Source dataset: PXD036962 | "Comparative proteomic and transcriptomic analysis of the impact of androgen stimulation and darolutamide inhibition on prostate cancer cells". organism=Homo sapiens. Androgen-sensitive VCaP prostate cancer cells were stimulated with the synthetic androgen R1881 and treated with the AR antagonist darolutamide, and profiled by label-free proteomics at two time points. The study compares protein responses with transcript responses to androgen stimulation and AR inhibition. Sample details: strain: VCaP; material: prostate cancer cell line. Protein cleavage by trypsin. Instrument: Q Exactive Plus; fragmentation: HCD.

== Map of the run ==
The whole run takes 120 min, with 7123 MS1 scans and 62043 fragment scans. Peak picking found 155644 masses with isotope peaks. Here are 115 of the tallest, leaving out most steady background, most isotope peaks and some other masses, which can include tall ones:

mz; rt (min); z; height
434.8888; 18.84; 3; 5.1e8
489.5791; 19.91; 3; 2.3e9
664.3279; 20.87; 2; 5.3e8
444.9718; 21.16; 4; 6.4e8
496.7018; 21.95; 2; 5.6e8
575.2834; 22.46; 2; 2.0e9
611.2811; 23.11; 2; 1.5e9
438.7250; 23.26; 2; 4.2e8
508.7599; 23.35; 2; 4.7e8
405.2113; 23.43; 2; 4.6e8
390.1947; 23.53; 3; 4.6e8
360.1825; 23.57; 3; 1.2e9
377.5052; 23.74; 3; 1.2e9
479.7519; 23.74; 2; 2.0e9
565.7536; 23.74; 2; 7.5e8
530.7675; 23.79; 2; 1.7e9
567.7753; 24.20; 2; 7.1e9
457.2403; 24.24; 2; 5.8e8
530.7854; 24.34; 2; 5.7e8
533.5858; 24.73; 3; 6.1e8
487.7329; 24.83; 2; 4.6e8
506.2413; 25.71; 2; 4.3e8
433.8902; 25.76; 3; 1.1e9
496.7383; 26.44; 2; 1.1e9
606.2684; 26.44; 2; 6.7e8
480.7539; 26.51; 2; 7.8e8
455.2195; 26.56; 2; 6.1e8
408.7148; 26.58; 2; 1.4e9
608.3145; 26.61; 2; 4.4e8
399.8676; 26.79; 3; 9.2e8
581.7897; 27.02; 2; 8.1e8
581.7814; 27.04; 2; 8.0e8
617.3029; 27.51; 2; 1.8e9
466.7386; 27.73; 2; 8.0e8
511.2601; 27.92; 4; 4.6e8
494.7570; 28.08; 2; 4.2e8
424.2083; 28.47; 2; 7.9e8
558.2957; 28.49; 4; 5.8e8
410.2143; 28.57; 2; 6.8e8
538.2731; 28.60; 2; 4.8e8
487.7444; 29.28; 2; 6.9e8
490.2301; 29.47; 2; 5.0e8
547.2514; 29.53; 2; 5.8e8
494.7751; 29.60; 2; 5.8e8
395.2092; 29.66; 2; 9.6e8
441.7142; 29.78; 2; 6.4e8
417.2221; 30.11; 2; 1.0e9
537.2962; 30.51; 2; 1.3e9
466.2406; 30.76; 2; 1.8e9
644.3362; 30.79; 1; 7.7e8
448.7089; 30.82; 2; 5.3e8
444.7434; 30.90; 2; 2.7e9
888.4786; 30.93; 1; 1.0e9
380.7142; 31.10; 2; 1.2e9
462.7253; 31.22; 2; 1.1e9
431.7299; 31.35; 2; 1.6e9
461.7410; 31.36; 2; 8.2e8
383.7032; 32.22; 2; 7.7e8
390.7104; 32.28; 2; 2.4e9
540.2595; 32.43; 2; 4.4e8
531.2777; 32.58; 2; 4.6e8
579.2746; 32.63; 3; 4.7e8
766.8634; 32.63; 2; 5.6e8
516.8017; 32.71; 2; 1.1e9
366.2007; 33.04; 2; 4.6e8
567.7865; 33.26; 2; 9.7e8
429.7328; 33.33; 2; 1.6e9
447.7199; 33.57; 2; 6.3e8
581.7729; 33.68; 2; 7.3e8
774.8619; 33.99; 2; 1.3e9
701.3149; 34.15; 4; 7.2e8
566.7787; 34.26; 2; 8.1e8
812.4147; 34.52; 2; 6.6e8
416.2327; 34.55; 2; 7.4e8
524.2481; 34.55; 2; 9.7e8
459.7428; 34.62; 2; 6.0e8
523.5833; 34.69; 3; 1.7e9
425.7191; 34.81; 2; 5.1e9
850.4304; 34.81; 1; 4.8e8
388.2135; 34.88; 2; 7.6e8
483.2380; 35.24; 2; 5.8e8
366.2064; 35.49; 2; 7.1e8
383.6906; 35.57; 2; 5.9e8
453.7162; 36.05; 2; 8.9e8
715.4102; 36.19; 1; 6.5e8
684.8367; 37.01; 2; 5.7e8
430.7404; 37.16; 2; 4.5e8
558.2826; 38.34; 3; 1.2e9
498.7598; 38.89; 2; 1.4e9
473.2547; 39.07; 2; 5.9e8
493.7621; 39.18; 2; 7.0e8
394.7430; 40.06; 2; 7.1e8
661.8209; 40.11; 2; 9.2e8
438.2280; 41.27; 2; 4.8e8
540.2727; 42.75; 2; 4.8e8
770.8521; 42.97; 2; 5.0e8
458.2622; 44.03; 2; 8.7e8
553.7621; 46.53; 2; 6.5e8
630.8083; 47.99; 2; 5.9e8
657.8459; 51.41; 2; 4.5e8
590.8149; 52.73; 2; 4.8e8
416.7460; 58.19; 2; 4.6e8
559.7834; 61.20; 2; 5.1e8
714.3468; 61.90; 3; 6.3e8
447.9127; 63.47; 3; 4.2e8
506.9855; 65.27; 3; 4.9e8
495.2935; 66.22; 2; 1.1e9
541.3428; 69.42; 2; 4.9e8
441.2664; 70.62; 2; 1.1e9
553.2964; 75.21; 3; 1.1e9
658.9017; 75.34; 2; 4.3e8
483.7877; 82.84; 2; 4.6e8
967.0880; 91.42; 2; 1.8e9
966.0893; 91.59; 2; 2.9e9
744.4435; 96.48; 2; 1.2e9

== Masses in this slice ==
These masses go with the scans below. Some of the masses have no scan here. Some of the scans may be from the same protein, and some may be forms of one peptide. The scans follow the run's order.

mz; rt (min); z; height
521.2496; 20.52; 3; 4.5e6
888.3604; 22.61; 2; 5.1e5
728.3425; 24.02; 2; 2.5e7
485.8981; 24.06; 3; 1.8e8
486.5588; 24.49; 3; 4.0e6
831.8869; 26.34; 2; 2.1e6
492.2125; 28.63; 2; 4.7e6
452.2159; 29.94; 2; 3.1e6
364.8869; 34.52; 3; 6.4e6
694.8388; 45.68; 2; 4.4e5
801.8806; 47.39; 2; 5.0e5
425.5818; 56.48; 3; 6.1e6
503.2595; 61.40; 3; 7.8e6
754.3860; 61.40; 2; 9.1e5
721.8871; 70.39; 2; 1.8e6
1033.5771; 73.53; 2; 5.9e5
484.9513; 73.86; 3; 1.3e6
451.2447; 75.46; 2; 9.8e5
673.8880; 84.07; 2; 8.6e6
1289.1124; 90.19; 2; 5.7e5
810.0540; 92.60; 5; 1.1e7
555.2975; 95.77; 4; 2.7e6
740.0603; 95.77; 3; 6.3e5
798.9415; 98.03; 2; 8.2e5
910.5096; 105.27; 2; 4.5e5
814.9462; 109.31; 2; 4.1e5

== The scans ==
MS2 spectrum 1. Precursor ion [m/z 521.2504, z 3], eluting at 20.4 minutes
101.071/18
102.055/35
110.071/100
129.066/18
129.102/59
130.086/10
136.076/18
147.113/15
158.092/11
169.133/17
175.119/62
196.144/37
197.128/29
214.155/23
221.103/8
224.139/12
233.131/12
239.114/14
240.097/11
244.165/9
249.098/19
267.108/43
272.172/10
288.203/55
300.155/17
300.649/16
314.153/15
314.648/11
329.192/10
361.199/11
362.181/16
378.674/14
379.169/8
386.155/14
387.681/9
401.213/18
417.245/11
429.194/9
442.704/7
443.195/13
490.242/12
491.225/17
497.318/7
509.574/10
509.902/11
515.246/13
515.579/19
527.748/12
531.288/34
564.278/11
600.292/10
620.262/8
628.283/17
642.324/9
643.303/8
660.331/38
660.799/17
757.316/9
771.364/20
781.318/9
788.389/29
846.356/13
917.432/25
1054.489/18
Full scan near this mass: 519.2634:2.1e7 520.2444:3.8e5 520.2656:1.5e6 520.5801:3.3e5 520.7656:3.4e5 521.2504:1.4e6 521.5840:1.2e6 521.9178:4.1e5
Best match: QIHEHEQENELR (confidence 99%)
Source protein: Serine/threonine-protein kinase TAO3 (TAOK3, Q9H2K8)
Fragment assignments: a1 at 101.071, imm. E at 102.055, imm. H at 110.071, y1-NH3 at 158.092, y1 at 175.119, a2 at 214.155, b2-H2O at 224.139, int. HE-CO at 239.114, int. HE-H2O at 249.098, int. HE at 267.108, y2 at 288.203, b5-H2O++ at 314.153, b5-NH3++ at 314.648, b3-H2O at 361.199, b3-NH3 at 362.181, b6-H2O++ at 378.674, b6-NH3++ at 379.169, b6++ at 387.681, y3 at 417.245, b7-H2O++ at 442.704, b7-NH3++ at 443.195, b4-H2O at 490.242, b4-NH3 at 491.225, precursor-H2O+++ at 515.246, precursor-NH3+++ at 515.579, y8++ at 527.748, y4 at 531.288, b5-NH3 at 628.283, y5-H2O at 642.324, y5-NH3 at 643.303, y5 at 660.331, y10++ at 660.799, y6-NH3 at 771.364, y6 at 788.389, y7 at 917.432, y8 at 1054.489

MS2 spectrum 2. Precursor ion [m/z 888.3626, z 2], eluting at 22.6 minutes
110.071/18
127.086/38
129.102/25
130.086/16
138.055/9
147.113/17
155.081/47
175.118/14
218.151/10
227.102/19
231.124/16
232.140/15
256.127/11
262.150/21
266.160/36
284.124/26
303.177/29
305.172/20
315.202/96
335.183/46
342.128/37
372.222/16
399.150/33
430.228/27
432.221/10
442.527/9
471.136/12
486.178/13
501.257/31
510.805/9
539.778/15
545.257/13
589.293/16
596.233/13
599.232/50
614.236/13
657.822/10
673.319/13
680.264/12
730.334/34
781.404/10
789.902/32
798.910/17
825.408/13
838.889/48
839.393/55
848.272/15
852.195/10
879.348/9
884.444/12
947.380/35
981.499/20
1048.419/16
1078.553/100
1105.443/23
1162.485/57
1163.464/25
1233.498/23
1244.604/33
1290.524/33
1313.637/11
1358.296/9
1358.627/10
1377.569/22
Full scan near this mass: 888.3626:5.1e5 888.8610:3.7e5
Best match: GPEDSGAGGTGC[Carbamidomethyl]GGADDPAK (confidence 99%)
Source protein: Pituitary homeobox 1 (PITX1, P78337)
Fragment assignments: a2 at 127.086, y1-H2O at 129.102, y1-NH3 at 130.086, y1 at 147.113, b2 at 155.081, y2 at 218.151, int. PE at 227.102, a3 at 256.127, b3 at 284.124, y3 at 315.202, int. PED at 342.128, b4 at 399.150, y4 at 430.228, b5 at 486.178, y5 at 545.257, b7-H2O at 596.233, b7 at 614.236, y7 at 673.319, y8 at 730.334, precursor-H2O++ at 879.348, y10 at 947.380, y11 at 1048.419, y12 at 1105.443, y13 at 1162.485, y14 at 1233.498, y15 at 1290.524, y16 at 1377.569

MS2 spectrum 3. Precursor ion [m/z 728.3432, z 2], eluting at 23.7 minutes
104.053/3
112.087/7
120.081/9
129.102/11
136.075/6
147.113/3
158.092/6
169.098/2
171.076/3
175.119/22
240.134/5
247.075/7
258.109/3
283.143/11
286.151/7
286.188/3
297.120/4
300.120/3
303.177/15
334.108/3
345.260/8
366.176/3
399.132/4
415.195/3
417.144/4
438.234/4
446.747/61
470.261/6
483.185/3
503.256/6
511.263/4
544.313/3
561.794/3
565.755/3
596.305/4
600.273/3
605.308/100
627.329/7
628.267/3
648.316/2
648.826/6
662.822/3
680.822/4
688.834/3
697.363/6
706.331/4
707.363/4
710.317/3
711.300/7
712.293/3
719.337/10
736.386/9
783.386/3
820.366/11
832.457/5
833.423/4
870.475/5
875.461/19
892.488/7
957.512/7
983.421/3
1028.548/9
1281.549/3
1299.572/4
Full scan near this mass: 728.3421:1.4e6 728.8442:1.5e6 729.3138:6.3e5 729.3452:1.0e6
Best match: MDSTEPAYSEK[Trimethyl]R (confidence 90%)
Source protein: Elongation factor 1-alpha 2 (EEF1A2, Q05639)
Fragment assignments: imm. M at 104.053, imm. R-NH3 at 112.087, imm. Y at 136.075, y1-NH3 at 158.092, int. PA at 169.098, y1 at 175.119, b2 at 247.075, b3 at 334.108, y2 at 345.260, b4-H2O at 417.144, y7-NH3++ at 438.234, y7++ at 446.747, y4-NH3 at 544.313, y9++ at 561.794, y10-H2O++ at 596.305, y10++ at 605.308, y11++ at 662.822, precursor-H2O++ at 719.337, y7-NH3 at 875.461, y7 at 892.488

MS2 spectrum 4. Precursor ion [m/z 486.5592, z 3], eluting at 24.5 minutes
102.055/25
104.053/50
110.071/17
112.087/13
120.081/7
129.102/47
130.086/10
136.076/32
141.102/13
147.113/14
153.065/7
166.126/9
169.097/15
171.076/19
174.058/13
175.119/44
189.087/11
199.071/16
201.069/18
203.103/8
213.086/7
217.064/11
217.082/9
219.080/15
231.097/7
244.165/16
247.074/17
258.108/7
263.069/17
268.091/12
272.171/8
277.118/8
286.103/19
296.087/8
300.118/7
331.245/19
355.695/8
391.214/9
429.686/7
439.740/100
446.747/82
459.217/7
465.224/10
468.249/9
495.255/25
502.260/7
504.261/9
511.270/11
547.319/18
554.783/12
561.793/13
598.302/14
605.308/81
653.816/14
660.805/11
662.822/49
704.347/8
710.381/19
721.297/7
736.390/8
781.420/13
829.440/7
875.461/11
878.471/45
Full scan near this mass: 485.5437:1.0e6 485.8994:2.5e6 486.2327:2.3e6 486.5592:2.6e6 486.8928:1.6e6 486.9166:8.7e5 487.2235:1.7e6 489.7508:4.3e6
Best match: M[Oxidation]DSTEPAYSEK[Dimethyl]R (confidence 90%)
Source protein: Elongation factor 1-alpha 2 (EEF1A2, Q05639)
Fragment assignments: imm. E at 102.055, imm. M at 104.053, imm. R-NH3 at 112.087, imm. Y at 136.076, y2++ at 166.126, y1 at 175.119, b2-CH4SO at 199.071, b2 at 263.069, b3-CH4SO at 286.103, y2 at 331.245, y5++ at 355.695, y6++ at 391.214, y7++ at 439.740, precursor-CH4SO+++ at 465.224, y8-H2O++ at 495.255, y8++ at 504.261, y4 at 547.319, y9++ at 554.783, y10++ at 598.302, y5 at 710.381, y6 at 781.420, y7 at 878.471

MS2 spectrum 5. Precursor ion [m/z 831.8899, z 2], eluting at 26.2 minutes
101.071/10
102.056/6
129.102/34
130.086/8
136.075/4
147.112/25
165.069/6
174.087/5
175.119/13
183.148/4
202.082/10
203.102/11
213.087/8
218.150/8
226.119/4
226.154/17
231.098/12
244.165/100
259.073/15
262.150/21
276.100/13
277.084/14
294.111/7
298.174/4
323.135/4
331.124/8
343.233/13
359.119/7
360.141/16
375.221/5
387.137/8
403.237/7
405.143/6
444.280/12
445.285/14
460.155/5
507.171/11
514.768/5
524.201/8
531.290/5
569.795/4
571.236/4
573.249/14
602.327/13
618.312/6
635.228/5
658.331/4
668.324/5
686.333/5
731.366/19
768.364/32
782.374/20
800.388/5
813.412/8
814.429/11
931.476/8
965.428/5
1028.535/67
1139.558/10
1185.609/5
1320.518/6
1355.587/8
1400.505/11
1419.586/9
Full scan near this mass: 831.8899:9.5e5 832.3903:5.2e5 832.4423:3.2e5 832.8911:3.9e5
Best match: TEEM[Oxidation]QPTVEANQAAK (confidence 99%)
Source protein: Intermembrane lipid transfer protein VPS13B (VPS13B, Q7Z7G8)
Fragment assignments: imm. Q at 101.071, imm. E at 102.056, y1-H2O at 129.102, y1-NH3 at 130.086, y1 at 147.112, a2 at 203.102, b2-H2O at 213.087, y2 at 218.150, b2 at 231.098, int. PTV at 298.174, b3 at 360.141, int. EM[Oxidation]Q at 405.143, b4 at 507.171, y10++ at 514.768, y5 at 531.290, y11-H2O++ at 569.795, b5-CH4SO at 571.236, y6 at 602.327, b5 at 635.228, y7 at 731.366, y8-NH3 at 813.412, y9 at 931.476, y10 at 1028.535, y11-NH3 at 1139.558

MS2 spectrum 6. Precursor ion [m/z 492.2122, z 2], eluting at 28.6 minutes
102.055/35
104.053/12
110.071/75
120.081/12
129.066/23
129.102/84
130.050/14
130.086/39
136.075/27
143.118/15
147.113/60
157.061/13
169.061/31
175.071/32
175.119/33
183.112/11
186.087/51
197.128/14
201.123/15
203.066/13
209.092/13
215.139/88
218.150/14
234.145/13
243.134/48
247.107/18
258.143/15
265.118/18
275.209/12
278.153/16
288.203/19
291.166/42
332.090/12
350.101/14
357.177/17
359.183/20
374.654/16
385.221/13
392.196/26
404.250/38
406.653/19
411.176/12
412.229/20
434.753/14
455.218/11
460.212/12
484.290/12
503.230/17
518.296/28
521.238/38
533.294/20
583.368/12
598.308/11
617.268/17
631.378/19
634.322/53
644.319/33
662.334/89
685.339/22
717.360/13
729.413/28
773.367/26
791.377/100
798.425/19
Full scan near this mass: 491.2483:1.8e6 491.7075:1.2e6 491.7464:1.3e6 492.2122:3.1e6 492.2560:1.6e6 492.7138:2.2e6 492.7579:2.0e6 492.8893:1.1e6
Best match: DSM[Oxidation]IENMK (confidence 99%)
Source protein: General vesicular transport factor p115 (USO1, O60763)
Fragment assignments: imm. E at 102.055, imm. M at 104.053, y1-H2O at 129.102, y1-NH3 at 130.086, y1 at 147.113, a2 at 175.071, b2 at 203.066, y2 at 278.153, b3-H2O at 332.090, b3 at 350.101, y3 at 392.196, precursor-CH4SO++ at 460.212, y4-H2O at 503.230, y4 at 521.238, y5 at 634.322, y6-CH4SO at 717.360

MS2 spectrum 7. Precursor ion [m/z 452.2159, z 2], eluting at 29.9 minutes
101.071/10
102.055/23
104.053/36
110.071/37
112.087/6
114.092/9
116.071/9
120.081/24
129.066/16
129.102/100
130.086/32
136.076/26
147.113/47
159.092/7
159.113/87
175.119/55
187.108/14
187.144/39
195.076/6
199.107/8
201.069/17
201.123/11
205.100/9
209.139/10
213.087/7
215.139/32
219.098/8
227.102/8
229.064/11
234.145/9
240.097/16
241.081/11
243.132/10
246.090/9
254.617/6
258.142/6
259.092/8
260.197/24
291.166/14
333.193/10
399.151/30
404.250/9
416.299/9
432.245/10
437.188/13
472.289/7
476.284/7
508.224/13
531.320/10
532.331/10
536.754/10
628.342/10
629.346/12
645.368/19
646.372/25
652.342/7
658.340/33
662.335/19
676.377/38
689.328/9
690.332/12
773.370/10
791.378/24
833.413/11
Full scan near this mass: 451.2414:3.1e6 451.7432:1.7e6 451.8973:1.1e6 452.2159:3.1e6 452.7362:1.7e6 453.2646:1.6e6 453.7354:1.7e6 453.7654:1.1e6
Best match: MNPEGDIK (confidence 95%)
Source protein: Solute carrier family 22 member 23 (SLC22A23, A1A5C7)
Fragment assignments: imm. E at 102.055, imm. M at 104.053, y1-H2O at 129.102, y1-NH3 at 130.086, y1 at 147.113, b2-NH3 at 229.064, b2 at 246.090, y2 at 260.197, y4 at 432.245, y6 at 658.340

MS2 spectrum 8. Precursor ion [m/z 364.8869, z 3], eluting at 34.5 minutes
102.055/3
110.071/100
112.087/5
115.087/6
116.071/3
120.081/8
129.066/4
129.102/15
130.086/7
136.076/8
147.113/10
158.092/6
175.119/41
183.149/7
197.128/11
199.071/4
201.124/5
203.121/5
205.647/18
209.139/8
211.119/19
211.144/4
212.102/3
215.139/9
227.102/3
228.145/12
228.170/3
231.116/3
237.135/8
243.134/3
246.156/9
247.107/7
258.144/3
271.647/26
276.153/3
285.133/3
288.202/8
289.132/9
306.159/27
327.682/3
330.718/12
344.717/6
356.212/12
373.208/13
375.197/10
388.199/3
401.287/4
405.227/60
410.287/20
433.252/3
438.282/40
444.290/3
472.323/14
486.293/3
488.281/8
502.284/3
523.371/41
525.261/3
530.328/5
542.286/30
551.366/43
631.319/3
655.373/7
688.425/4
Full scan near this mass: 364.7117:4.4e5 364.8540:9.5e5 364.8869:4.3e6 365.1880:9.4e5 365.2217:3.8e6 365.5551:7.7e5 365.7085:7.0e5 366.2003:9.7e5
Best match: ARPLLHVMR (confidence 99%)
Source protein: Brefeldin A-inhibited guanine nucleotide-exchange protein 3 (ARFGEF3, Q5TH69)
Fragment assignments: imm. H at 110.071, imm. R-NH3 at 112.087, y1-NH3 at 158.092, y1 at 175.119, int. PL-CO at 183.149, int. VM-CO at 203.121, int. HV-CO at 209.139, b2-NH3 at 211.119, int. PL at 211.144, b2 at 228.145, int. VM at 231.116, int. HV at 237.135, y4++ at 271.647, y2-NH3 at 289.132, y2 at 306.159, b6++ at 344.717, y3-NH3 at 388.199, y3 at 405.227, a4 at 410.287, y7++ at 433.252, b4 at 438.282, a5 at 523.371, y4-NH3 at 525.261, y4 at 542.286, b5 at 551.366, y5 at 655.373, b6 at 688.425

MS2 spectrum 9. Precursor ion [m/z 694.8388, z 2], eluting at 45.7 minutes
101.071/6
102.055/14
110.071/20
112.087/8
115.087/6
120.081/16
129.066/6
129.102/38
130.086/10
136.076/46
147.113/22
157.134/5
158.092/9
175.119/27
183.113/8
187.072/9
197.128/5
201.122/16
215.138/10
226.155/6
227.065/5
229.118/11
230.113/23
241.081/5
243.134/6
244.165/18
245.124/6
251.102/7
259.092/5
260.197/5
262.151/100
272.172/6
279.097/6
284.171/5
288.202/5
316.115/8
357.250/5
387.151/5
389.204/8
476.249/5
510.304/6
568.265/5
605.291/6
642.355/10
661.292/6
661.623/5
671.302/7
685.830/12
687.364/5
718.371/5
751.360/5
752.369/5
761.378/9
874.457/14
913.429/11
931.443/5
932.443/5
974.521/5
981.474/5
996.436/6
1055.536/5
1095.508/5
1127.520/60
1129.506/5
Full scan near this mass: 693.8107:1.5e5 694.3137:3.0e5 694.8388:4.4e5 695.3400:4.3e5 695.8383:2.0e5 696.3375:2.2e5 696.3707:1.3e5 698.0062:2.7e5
Best match: [Formyl]-VREEEIEVDSR (confidence 75%)
Source protein: Nucleolar and coiled-body phosphoprotein 1 (NOLC1, Q14978), if the peptide is right
Fragment assignments: imm. E at 102.055, imm. R-NH3 at 112.087, y1-NH3 at 158.092, y1 at 175.119, y2-NH3 at 245.124, y2 at 262.151, b2 at 284.171, y4 at 476.249, y5 at 605.291, b5 at 671.302, precursor-H2O++ at 685.830, y6 at 718.371, b7 at 913.429, b9 at 1127.520

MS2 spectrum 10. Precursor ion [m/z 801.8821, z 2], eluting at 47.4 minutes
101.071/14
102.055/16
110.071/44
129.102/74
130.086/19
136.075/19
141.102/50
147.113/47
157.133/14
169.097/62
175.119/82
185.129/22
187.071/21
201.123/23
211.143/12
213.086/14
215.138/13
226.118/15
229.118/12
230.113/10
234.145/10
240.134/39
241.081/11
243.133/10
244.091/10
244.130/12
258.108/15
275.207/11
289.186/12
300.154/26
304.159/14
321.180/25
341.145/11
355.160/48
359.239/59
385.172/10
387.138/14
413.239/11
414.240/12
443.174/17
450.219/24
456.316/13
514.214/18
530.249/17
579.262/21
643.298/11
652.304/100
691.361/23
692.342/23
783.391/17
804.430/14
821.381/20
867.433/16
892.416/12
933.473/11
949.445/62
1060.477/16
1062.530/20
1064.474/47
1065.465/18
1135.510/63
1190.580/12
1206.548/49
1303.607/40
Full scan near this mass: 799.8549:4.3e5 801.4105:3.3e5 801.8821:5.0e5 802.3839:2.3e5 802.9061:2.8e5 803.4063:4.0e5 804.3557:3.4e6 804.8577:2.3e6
Best match: ADLPAADGAELEESSK (confidence 99%)
Source protein: Ataxin-7-like protein 2 (ATXN7L2, Q5T6C5)
Fragment assignments: imm. E at 102.055, y1-H2O at 129.102, y1-NH3 at 130.086, y1 at 147.113, b2 at 187.071, y2 at 234.145, int. PAA at 240.134, int. ADG at 244.091, int. AAD at 258.108, b3 at 300.154, y3 at 321.180, int. PAAD at 355.160, y4 at 450.219, y5 at 579.262, y13-H2O++ at 643.298, y13++ at 652.304, y6 at 692.342, y7 at 821.381, y8 at 892.416, y9 at 949.445, y10 at 1064.474, y11 at 1135.510, y12 at 1206.548, y13 at 1303.607

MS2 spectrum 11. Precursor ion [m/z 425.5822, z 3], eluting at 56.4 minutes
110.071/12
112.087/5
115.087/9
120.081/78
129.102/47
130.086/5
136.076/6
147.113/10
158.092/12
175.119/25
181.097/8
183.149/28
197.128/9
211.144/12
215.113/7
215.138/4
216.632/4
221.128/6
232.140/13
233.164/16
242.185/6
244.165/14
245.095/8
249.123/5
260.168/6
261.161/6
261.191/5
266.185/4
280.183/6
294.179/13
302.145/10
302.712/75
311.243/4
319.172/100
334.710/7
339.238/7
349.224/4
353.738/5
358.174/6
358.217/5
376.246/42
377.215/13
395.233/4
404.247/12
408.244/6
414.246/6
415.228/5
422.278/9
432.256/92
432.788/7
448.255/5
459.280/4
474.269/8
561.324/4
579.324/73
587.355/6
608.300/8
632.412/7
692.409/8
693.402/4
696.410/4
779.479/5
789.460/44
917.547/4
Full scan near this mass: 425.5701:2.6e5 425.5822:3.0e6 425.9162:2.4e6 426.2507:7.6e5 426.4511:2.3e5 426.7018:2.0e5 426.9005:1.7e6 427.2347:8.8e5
Best match: M[Oxidation]PLKPIFLSGR (confidence 99%)
Source protein: Brefeldin A-inhibited guanine nucleotide-exchange protein 3 (ARFGEF3, Q5TH69)
Fragment assignments: imm. R-NH3 at 112.087, imm. F at 120.081, y1-NH3 at 158.092, y1 at 175.119, b2-CH4SO at 181.097, int. PL-CO at 183.149, int. PL at 211.144, y2-NH3 at 215.113, y4++ at 216.632, y2 at 232.140, int. IF-CO at 233.164, int. LK at 242.185, b2 at 245.095, int. IF at 261.161, b3-CH4SO at 294.179, y3-NH3 at 302.145, y3 at 319.172, int. PLK at 339.238, y7++ at 395.233, precursor-CH4SO+++ at 404.247, y4-H2O at 414.246, y4-NH3 at 415.228, b4-CH4SO at 422.278, y4 at 432.256, y8++ at 459.280, y5 at 579.324, b6-CH4SO at 632.412, y6 at 692.409, b6 at 696.410, b7-CH4SO at 779.479, y7 at 789.460, y8 at 917.547

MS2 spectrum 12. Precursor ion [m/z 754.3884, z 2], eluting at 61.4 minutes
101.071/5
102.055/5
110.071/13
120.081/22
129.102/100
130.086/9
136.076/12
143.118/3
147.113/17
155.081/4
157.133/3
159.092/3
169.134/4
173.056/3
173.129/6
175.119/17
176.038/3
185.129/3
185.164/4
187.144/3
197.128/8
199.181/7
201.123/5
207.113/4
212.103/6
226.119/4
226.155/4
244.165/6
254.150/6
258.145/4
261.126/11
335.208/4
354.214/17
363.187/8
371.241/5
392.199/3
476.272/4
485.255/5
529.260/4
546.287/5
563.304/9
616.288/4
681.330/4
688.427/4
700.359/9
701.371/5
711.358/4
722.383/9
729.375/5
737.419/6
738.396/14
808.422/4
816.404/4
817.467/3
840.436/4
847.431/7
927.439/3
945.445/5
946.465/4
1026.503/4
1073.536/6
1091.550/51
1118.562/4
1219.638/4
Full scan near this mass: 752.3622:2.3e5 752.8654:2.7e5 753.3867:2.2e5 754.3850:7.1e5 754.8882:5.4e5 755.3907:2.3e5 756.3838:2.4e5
Best match: [Formyl]-M[Oxidation]IKPFFHSLSEK (confidence 90%)
Source protein: Thioredoxin (TXN, P10599)
Fragment assignments: imm. E at 102.055, imm. H at 110.071, imm. F at 120.081, y1-H2O at 129.102, y1-NH3 at 130.086, y1 at 147.113, b1 at 176.038, y2-H2O at 258.145, a2 at 261.126, y3 at 363.187, int. PFF at 392.199, y4 at 476.272, y9++ at 546.287, y5 at 563.304, int. PFFHS at 616.288, b11++ at 681.330, y6 at 700.359, precursor-CH4SO++ at 722.383, int. PFFHSL at 729.375, y7 at 847.431, y9-H2O at 1073.536, y9 at 1091.550, y10 at 1219.638

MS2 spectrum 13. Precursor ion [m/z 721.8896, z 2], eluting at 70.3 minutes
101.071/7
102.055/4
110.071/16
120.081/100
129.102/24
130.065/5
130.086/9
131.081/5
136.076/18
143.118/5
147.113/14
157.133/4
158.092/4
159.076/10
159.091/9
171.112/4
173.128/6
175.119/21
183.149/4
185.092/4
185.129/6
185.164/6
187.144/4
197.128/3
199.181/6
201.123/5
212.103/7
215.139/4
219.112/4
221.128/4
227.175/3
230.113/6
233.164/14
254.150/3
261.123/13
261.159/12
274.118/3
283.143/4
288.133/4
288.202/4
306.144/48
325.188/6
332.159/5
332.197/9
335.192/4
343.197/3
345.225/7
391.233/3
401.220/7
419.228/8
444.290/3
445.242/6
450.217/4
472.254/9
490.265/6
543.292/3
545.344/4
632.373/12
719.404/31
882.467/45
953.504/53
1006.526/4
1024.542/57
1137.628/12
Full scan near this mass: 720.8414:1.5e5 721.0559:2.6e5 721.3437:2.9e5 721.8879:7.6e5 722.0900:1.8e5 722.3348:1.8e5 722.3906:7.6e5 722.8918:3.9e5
Best match: SAFLAAYSSTVGLR (confidence 99%)
Source protein: Phosphatidylinositol-3,5-bisphosphate 3-phosphatase MTMR14 (MTMR14, Q8NCE2)
Fragment assignments: imm. F at 120.081, a2 at 131.081, imm. Y at 136.076, int. GL-CO at 143.118, int. LA-CO at 157.133, y1-NH3 at 158.092, b2 at 159.076, int. GL at 171.112, int. TV-CO at 173.128, y1 at 175.119, int. LA at 185.129, int. TV at 201.123, int. AF at 219.112, int. FL-CO at 233.164, int. FL at 261.159, b3-H2O at 288.133, y2 at 288.202, b3 at 306.144, int. AFL at 332.197, y3 at 345.225, a4 at 391.233, b4-H2O at 401.220, b4 at 419.228, y4 at 444.290, b5-H2O at 472.254, b5 at 490.265, b6-H2O at 543.292, y5 at 545.344, y6 at 632.373, y7 at 719.404, y8 at 882.467, y9 at 953.504, y10-H2O at 1006.526, y10 at 1024.542, y11 at 1137.628

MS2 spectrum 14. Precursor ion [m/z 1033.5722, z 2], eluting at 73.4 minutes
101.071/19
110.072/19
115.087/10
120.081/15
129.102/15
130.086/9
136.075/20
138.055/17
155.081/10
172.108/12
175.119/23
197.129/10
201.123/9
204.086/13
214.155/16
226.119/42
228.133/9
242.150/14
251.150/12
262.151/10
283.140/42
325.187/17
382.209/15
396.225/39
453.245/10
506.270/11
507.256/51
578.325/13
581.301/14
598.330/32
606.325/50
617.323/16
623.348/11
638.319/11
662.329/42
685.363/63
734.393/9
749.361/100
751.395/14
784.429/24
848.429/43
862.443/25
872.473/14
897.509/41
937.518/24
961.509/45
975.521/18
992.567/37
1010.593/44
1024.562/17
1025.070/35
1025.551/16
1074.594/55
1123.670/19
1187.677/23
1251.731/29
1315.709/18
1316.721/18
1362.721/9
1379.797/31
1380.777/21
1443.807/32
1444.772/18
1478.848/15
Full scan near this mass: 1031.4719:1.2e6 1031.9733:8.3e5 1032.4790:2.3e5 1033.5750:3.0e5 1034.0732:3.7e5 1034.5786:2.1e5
Best match: QLGPQVQQIILVSPM[Oxidation]GVSR (confidence 99%)
Source protein: General vesicular transport factor p115 (USO1, O60763)
Fragment assignments: a1 at 101.071, int. GP at 155.081, y1 at 175.119, a2 at 214.155, int. PQ at 226.119, int. QV at 228.133, b2 at 242.150, y2 at 262.151, int. GPQ at 283.140, int. PQV at 325.187, int. GPQV at 382.209, b4 at 396.225, int. PQVQ at 453.245, b5-H2O at 506.270, b5-NH3 at 507.256, int. PQVQQ at 581.301, y6-CH4SO at 598.330, b6-NH3 at 606.325, b6 at 623.348, y6 at 662.329, y7-CH4SO at 685.363, b7-NH3 at 734.393, y7 at 749.361, y8-CH4SO at 784.429, y8 at 848.429, b8-NH3 at 862.443, y9-CH4SO at 897.509, y9 at 961.509, b9-NH3 at 975.521, b9 at 992.567, y10-CH4SO at 1010.593, precursor-H2O++ at 1024.562, precursor-NH3++ at 1025.070, y10 at 1074.594, y11 at 1187.677, y13-CH4SO at 1379.797, y13 at 1443.807

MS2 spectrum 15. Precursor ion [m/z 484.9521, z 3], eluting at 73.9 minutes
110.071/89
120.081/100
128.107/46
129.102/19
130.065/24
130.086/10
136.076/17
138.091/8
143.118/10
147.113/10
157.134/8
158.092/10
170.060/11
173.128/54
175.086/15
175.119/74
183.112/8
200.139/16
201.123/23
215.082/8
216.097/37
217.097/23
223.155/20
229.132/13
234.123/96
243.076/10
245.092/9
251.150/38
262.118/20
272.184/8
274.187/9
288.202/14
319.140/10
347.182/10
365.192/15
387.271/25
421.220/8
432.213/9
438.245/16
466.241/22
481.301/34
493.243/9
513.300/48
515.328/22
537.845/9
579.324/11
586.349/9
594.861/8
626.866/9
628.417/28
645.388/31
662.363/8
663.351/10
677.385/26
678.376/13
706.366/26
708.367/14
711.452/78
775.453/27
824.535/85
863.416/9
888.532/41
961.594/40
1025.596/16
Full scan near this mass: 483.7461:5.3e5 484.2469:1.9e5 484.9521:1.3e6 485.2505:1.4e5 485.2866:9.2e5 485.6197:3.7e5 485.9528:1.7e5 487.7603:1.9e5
Best match: VTNLHLM[Oxidation]LQLVR (confidence 99%)
Source protein: General vesicular transport factor p115 (USO1, O60763)
Fragment assignments: imm. H at 110.071, y1-NH3 at 158.092, a2 at 173.128, y1 at 175.119, b2-H2O at 183.112, b2 at 201.123, y2 at 274.187, int. NLH at 365.192, y3 at 387.271, int. TNLH at 466.241, y8-CH4SO++ at 481.301, y8++ at 513.300, y4 at 515.328, y10-CH4SO++ at 594.861, y10++ at 626.866, y5 at 628.417, y11-CH4SO++ at 645.388, y11++ at 677.385, y6-CH4SO at 711.452, y6 at 775.453, y7-CH4SO at 824.535, y7 at 888.532, y8-CH4SO at 961.594, y8 at 1025.596

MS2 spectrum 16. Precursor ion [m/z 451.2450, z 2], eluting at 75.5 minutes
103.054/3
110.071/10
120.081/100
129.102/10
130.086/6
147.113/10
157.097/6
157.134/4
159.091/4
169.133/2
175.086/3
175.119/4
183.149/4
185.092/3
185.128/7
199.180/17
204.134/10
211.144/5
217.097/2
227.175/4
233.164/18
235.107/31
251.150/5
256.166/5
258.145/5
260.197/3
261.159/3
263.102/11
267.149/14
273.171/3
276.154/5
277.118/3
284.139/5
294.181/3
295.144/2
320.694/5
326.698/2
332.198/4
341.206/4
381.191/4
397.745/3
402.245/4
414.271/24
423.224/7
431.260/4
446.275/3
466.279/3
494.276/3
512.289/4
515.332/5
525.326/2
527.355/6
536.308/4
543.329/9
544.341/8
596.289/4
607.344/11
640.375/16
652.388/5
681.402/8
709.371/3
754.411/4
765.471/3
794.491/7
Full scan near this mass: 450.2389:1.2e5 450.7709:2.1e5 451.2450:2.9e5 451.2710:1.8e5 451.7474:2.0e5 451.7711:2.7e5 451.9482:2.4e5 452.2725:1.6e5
Best match: FFALFEK (confidence 99%)
Source protein: Inositol hexakisphosphate and diphosphoinositol-pentakisphosphate kinase 1 (PPIP5K1, Q6PFW1)
Fragment assignments: imm. F at 120.081, y1-H2O at 129.102, y1-NH3 at 130.086, y1 at 147.113, y2-H2O at 258.145, a2 at 267.149, y2 at 276.154, b2 at 295.144, int. FAL at 332.198, y3 at 423.224, y4 at 536.308, y5 at 607.344, y6 at 754.411

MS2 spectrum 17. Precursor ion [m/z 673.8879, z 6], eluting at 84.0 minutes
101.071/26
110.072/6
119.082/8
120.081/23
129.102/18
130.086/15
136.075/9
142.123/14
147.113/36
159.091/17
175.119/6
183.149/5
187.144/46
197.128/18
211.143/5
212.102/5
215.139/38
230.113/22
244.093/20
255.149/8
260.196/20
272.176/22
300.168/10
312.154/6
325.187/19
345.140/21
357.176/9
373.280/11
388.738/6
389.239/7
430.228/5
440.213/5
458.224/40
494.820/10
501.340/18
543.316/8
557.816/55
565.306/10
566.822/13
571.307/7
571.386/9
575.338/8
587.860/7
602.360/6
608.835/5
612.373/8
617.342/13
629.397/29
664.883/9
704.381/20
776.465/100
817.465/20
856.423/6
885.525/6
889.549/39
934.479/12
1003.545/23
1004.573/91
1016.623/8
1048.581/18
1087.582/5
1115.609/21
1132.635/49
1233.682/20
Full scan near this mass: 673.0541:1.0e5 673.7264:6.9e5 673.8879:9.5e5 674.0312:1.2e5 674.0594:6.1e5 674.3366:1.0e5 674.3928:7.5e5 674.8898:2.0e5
Best match: TLLVSEVTRQAPNPAPVALQLWGKHQFVLSRPQDLK with an M+1 precursor (confidence 50%); else TLLVSEVTRQAPN[Deamidated]PAPVALQLWGKHQFVLSRPQDLK (confidence 5%)
Deamidation and a 13C precursor both add about 1 Da.
Source protein: SH3 domain-binding protein 4 (SH3BP4, Q9P0V3), if the peptide is right
Fragment assignments (top candidate): imm. Q at 101.071, imm. H at 110.072, imm. F at 120.081, y1-H2O at 129.102, y1-NH3 at 130.086, y1 at 147.113, imm. W at 159.091, a2 at 187.144, b2-H2O at 197.128, b2 at 215.139, y2 at 260.196, int. QDL at 357.176, y19++ at 1132.635

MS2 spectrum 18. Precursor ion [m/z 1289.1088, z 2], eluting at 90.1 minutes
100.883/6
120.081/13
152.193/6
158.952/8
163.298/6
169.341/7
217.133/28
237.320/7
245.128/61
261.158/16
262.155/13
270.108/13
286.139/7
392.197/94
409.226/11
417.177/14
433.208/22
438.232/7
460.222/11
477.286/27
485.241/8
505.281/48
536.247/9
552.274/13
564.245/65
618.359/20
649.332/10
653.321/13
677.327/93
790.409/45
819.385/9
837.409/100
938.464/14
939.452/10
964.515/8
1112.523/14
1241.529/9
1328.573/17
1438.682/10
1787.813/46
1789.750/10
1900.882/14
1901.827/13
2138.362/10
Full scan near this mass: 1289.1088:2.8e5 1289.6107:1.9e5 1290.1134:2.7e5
Best match: GDPFFILPSFQSESSTPSTGGFSGK (confidence 99%)
Source protein: Brefeldin A-inhibited guanine nucleotide-exchange protein 3 (ARFGEF3, Q5TH69)
Fragment assignments: imm. F at 120.081, int. PF-CO at 217.133, int. PF at 245.128, int. FI at 261.158, b3 at 270.108, int. STP at 286.139, int. PFF at 392.197, b4 at 417.177, y4 at 438.232, int. PFFI at 505.281, a5 at 536.247, y6 at 552.274, b5 at 564.245, int. PFFIL at 618.359, a6 at 649.332, y7 at 653.321, b6 at 677.327, b7 at 790.409, y9-H2O at 819.385, y9 at 837.409, y10 at 938.464, y12 at 1112.523, y14 at 1328.573, y18 at 1787.813, y19 at 1900.882

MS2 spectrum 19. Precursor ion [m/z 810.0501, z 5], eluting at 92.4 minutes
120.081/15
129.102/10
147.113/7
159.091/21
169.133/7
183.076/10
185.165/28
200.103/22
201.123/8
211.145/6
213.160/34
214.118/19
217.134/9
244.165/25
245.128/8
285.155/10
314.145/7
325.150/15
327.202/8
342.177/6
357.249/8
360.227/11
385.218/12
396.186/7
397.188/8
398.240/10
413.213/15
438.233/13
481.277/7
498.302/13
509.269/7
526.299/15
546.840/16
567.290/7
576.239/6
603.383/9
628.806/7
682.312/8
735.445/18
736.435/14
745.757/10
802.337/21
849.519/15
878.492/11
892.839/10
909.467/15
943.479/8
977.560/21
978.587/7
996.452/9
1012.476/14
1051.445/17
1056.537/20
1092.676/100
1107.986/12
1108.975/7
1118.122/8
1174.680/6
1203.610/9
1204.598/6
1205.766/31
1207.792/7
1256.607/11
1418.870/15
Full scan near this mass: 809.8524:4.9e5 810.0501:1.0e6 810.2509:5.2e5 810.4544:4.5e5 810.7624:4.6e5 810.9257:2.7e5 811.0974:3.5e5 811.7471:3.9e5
Best match: KEGNASGVSLLEALDTILPPTRPTDKPLRLPLQ[Deamidated]DVYK (confidence 25%); else KEGN[Deamidated]ASGVSLLEALDTILPPTRPTDKPLRLPLQDVYK (confidence 5%)
The peaks do not settle the modification site.
Source protein: Elongation factor 1-alpha 2 (EEF1A2, Q05639), if the peptide is right
Fragment assignments (top candidate): y1-H2O at 129.102, y1 at 147.113, b7-NH3++ at 314.145, y19+++ at 745.757, b10 at 943.479, y19++ at 1118.122, y20++ at 1174.680

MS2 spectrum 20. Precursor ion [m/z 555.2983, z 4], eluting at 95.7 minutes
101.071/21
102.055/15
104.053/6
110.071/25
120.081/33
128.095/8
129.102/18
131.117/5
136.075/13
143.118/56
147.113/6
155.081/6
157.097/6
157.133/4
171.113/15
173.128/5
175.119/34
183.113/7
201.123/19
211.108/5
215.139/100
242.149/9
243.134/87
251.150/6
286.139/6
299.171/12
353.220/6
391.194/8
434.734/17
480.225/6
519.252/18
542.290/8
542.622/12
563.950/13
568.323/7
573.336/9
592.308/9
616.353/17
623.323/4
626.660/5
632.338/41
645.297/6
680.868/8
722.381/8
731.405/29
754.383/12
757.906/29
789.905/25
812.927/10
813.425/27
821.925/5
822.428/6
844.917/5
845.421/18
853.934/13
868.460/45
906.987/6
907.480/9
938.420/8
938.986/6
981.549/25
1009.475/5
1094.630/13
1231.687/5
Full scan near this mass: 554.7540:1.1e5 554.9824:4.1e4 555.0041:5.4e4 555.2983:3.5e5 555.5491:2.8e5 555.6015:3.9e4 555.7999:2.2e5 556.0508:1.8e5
Best match: LEVGIQAM[Oxidation]EHLIHVLQTDR (confidence 99%)
Source protein: General vesicular transport factor p115 (USO1, O60763)
Fragment assignments: imm. Q at 101.071, imm. E at 102.055, imm. M at 104.053, imm. H at 110.071, int. VG-CO at 129.102, int. GI-CO at 143.118, int. VG at 157.097, int. GI at 171.113, y1 at 175.119, a2 at 215.139, int. IQ at 242.149, b2 at 243.134, int. HL at 251.150, int. EVG at 286.139, int. GIQ at 299.171, y3 at 391.194, y7++ at 434.734, y4 at 519.252, y10++ at 616.353, y5 at 632.338, y11++ at 680.868, y6 at 731.405, y12++ at 754.383, y13-CH4SO++ at 757.906, y13++ at 789.905, y14-NH3++ at 845.421, y14++ at 853.934, y7 at 868.460, y16-CH4SO++ at 906.987, y16-CH4SO++ M+1 at 907.480, y16++ at 938.986, y8 at 981.549, y9 at 1094.630, y10 at 1231.687

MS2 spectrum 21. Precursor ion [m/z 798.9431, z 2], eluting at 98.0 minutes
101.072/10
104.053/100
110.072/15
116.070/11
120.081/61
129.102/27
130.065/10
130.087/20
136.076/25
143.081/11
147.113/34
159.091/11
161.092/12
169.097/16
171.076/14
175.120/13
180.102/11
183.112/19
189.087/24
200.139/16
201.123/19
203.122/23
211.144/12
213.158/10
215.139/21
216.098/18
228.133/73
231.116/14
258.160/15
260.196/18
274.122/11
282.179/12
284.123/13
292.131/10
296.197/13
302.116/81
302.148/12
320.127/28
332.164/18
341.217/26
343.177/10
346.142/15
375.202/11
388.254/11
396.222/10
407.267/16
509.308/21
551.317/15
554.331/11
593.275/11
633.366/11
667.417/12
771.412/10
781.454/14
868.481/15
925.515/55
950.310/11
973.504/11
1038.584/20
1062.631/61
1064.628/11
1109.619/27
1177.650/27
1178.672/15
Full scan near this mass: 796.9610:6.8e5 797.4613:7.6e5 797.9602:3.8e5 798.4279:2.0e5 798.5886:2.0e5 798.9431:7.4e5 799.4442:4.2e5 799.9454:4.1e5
Best match: LNLM[Oxidation]ALGGFLYQLK (confidence 99%)
Source protein: Brefeldin A-inhibited guanine nucleotide-exchange protein 3 (ARFGEF3, Q5TH69)
Fragment assignments: imm. Q at 101.072, imm. M at 104.053, imm. F at 120.081, y1-H2O at 129.102, y1-NH3 at 130.087, imm. Y at 136.076, y1 at 147.113, a2 at 200.139, b2 at 228.133, y2 at 260.196, int. LM[Oxidation]A at 332.164, b3 at 341.217, int. LGGF at 375.202, y3 at 388.254, y4 at 551.317, y7 at 868.481, y8 at 925.515, y9 at 1038.584, y10 at 1109.619
Apparently also in the isolation window: STMVDPAINLFFLK, charge 2, m/z 798.43; its peaks: b2 at 189.087, b3 at 320.127, y3 at 407.267, y4 at 554.331, y5 at 667.417, y6 at 781.454, y9 at 1062.631, y10 at 1177.650

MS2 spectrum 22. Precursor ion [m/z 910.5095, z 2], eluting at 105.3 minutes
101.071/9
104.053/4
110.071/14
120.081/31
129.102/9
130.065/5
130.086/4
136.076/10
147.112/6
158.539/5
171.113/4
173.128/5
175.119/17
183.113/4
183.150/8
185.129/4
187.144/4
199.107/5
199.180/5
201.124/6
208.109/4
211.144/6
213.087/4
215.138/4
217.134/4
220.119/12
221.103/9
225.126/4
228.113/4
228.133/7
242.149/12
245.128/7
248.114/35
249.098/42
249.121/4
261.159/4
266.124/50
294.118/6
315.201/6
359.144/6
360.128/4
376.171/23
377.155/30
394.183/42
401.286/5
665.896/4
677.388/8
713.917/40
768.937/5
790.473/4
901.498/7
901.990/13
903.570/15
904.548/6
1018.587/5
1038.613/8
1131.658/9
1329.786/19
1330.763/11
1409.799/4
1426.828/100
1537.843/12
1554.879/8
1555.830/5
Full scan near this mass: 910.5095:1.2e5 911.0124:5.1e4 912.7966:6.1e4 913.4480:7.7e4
Best match: QHQPPTLDLLFELLR (confidence 99%)
Source protein: Brefeldin A-inhibited guanine nucleotide-exchange protein 3 (ARFGEF3, Q5TH69)
Fragment assignments: a1 at 101.071, imm. H at 110.071, imm. F at 120.081, int. PT-CO at 171.113, y1 at 175.119, int. TL-CO at 187.144, int. PT at 199.107, int. TL at 215.138, b2-H2O at 248.114, b2-NH3 at 249.098, int. LF at 261.159, b2 at 266.124, b3-H2O at 376.171, b3-NH3 at 377.155, b3 at 394.183, y3 at 401.286, y5 at 677.388, y12++ at 713.917, y13-H2O++ at 768.937, y6 at 790.473, precursor-H2O++ at 901.498, precursor-NH3++ at 901.990, y7 at 903.570, y8 at 1018.587, y9 at 1131.658, y11 at 1329.786, y12-NH3 at 1409.799, y12 at 1426.828, y13-NH3 at 1537.843, y13 at 1554.879

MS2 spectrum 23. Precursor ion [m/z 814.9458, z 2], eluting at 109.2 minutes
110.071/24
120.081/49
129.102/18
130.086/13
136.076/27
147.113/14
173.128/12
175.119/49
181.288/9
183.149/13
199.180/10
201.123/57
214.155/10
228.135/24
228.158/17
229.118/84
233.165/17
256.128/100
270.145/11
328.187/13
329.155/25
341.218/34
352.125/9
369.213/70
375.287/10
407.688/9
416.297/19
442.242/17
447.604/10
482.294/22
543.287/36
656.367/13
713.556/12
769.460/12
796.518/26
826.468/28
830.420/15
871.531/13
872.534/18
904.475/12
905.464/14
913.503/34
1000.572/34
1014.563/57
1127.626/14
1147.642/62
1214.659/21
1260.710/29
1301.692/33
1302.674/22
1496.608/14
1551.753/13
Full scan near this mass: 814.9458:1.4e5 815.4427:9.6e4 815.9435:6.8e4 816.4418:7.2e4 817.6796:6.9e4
Best match: DLVSSLTSGLLTIGD[Dehydrated]R (confidence 85%)
Source protein: ATP-citrate synthase (ACLY, P53396)
Fragment assignments: y1 at 175.119, a2 at 201.123, b2 at 229.118, b3 at 328.187, y3 at 329.155, y4 at 442.242, y5 at 543.287, y6 at 656.367, y7 at 769.460, y8 at 826.468, y9 at 913.503, y10 at 1014.563, y11 at 1127.626, y12 at 1214.659, y13 at 1301.692

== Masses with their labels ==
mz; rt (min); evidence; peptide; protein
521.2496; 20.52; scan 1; QIHEHEQENELR; TAOK3
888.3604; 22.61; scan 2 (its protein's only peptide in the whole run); GPEDSGAGGTGC[Carbamidomethyl]GGADDPAK; PITX1 (rests on one peptide)
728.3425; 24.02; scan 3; MDSTEPAYSEK[Trimethyl]R; EEF1A2
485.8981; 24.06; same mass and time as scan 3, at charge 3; MDSTEPAYSEK[Trimethyl]R; EEF1A2
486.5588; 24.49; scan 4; M[Oxidation]DSTEPAYSEK[Dimethyl]R; EEF1A2
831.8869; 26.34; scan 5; TEEM[Oxidation]QPTVEANQAAK; VPS13B
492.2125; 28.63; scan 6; DSM[Oxidation]IENMK; USO1
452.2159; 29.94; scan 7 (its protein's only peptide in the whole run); MNPEGDIK; SLC22A23 (rests on one peptide)
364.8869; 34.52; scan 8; ARPLLHVMR; ARFGEF3
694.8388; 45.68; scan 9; [Formyl]-VREEEIEVDSR (uncertain); NOLC1, if the peptide is right
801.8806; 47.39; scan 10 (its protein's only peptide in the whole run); ADLPAADGAELEESSK; ATXN7L2 (rests on one peptide)
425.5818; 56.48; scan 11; M[Oxidation]PLKPIFLSGR; ARFGEF3
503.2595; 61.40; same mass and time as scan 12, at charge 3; [Formyl]-M[Oxidation]IKPFFHSLSEK; TXN
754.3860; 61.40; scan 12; [Formyl]-M[Oxidation]IKPFFHSLSEK; TXN
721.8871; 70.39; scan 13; SAFLAAYSSTVGLR; MTMR14
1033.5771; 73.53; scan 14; QLGPQVQQIILVSPM[Oxidation]GVSR; USO1
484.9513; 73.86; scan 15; VTNLHLM[Oxidation]LQLVR; USO1
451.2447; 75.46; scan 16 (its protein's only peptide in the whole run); FFALFEK; PPIP5K1 (rests on one peptide)
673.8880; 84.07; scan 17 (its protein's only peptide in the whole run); TLLVSEVTRQAPNPAPVALQLWGKHQFVLSRPQDLK with an M+1 precursor (uncertain); SH3BP4, if the peptide is right (rests on one peptide)
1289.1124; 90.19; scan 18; GDPFFILPSFQSESSTPSTGGFSGK; ARFGEF3
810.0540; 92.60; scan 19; KEGNASGVSLLEALDTILPPTRPTDKPLRLPLQ[Deamidated]DVYK (only a guess); EEF1A2, if the peptide is right
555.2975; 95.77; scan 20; LEVGIQAM[Oxidation]EHLIHVLQTDR; USO1
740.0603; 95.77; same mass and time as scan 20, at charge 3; LEVGIQAM[Oxidation]EHLIHVLQTDR; USO1
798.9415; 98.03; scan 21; LNLM[Oxidation]ALGGFLYQLK; ARFGEF3
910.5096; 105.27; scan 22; QHQPPTLDLLFELLR; ARFGEF3
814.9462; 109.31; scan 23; DLVSSLTSGLLTIGD[Dehydrated]R; ACLY

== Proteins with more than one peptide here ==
- Scans 6, 14, 15 and 20: 4 peptides of General vesicular transport factor p115 (USO1, O60763). These scans cover residues 55-73, 152-170, 277-288 and 757-764 of its 962 residues.
- Scans 8, 11, 18, 21 and 22: 5 peptides of Brefeldin A-inhibited guanine nucleotide-exchange protein 3 (ARFGEF3, Q5TH69). These scans cover residues 1132-1145, 1197-1205, 1408-1418, 1471-1485 and 1934-1958 of its 2177 residues.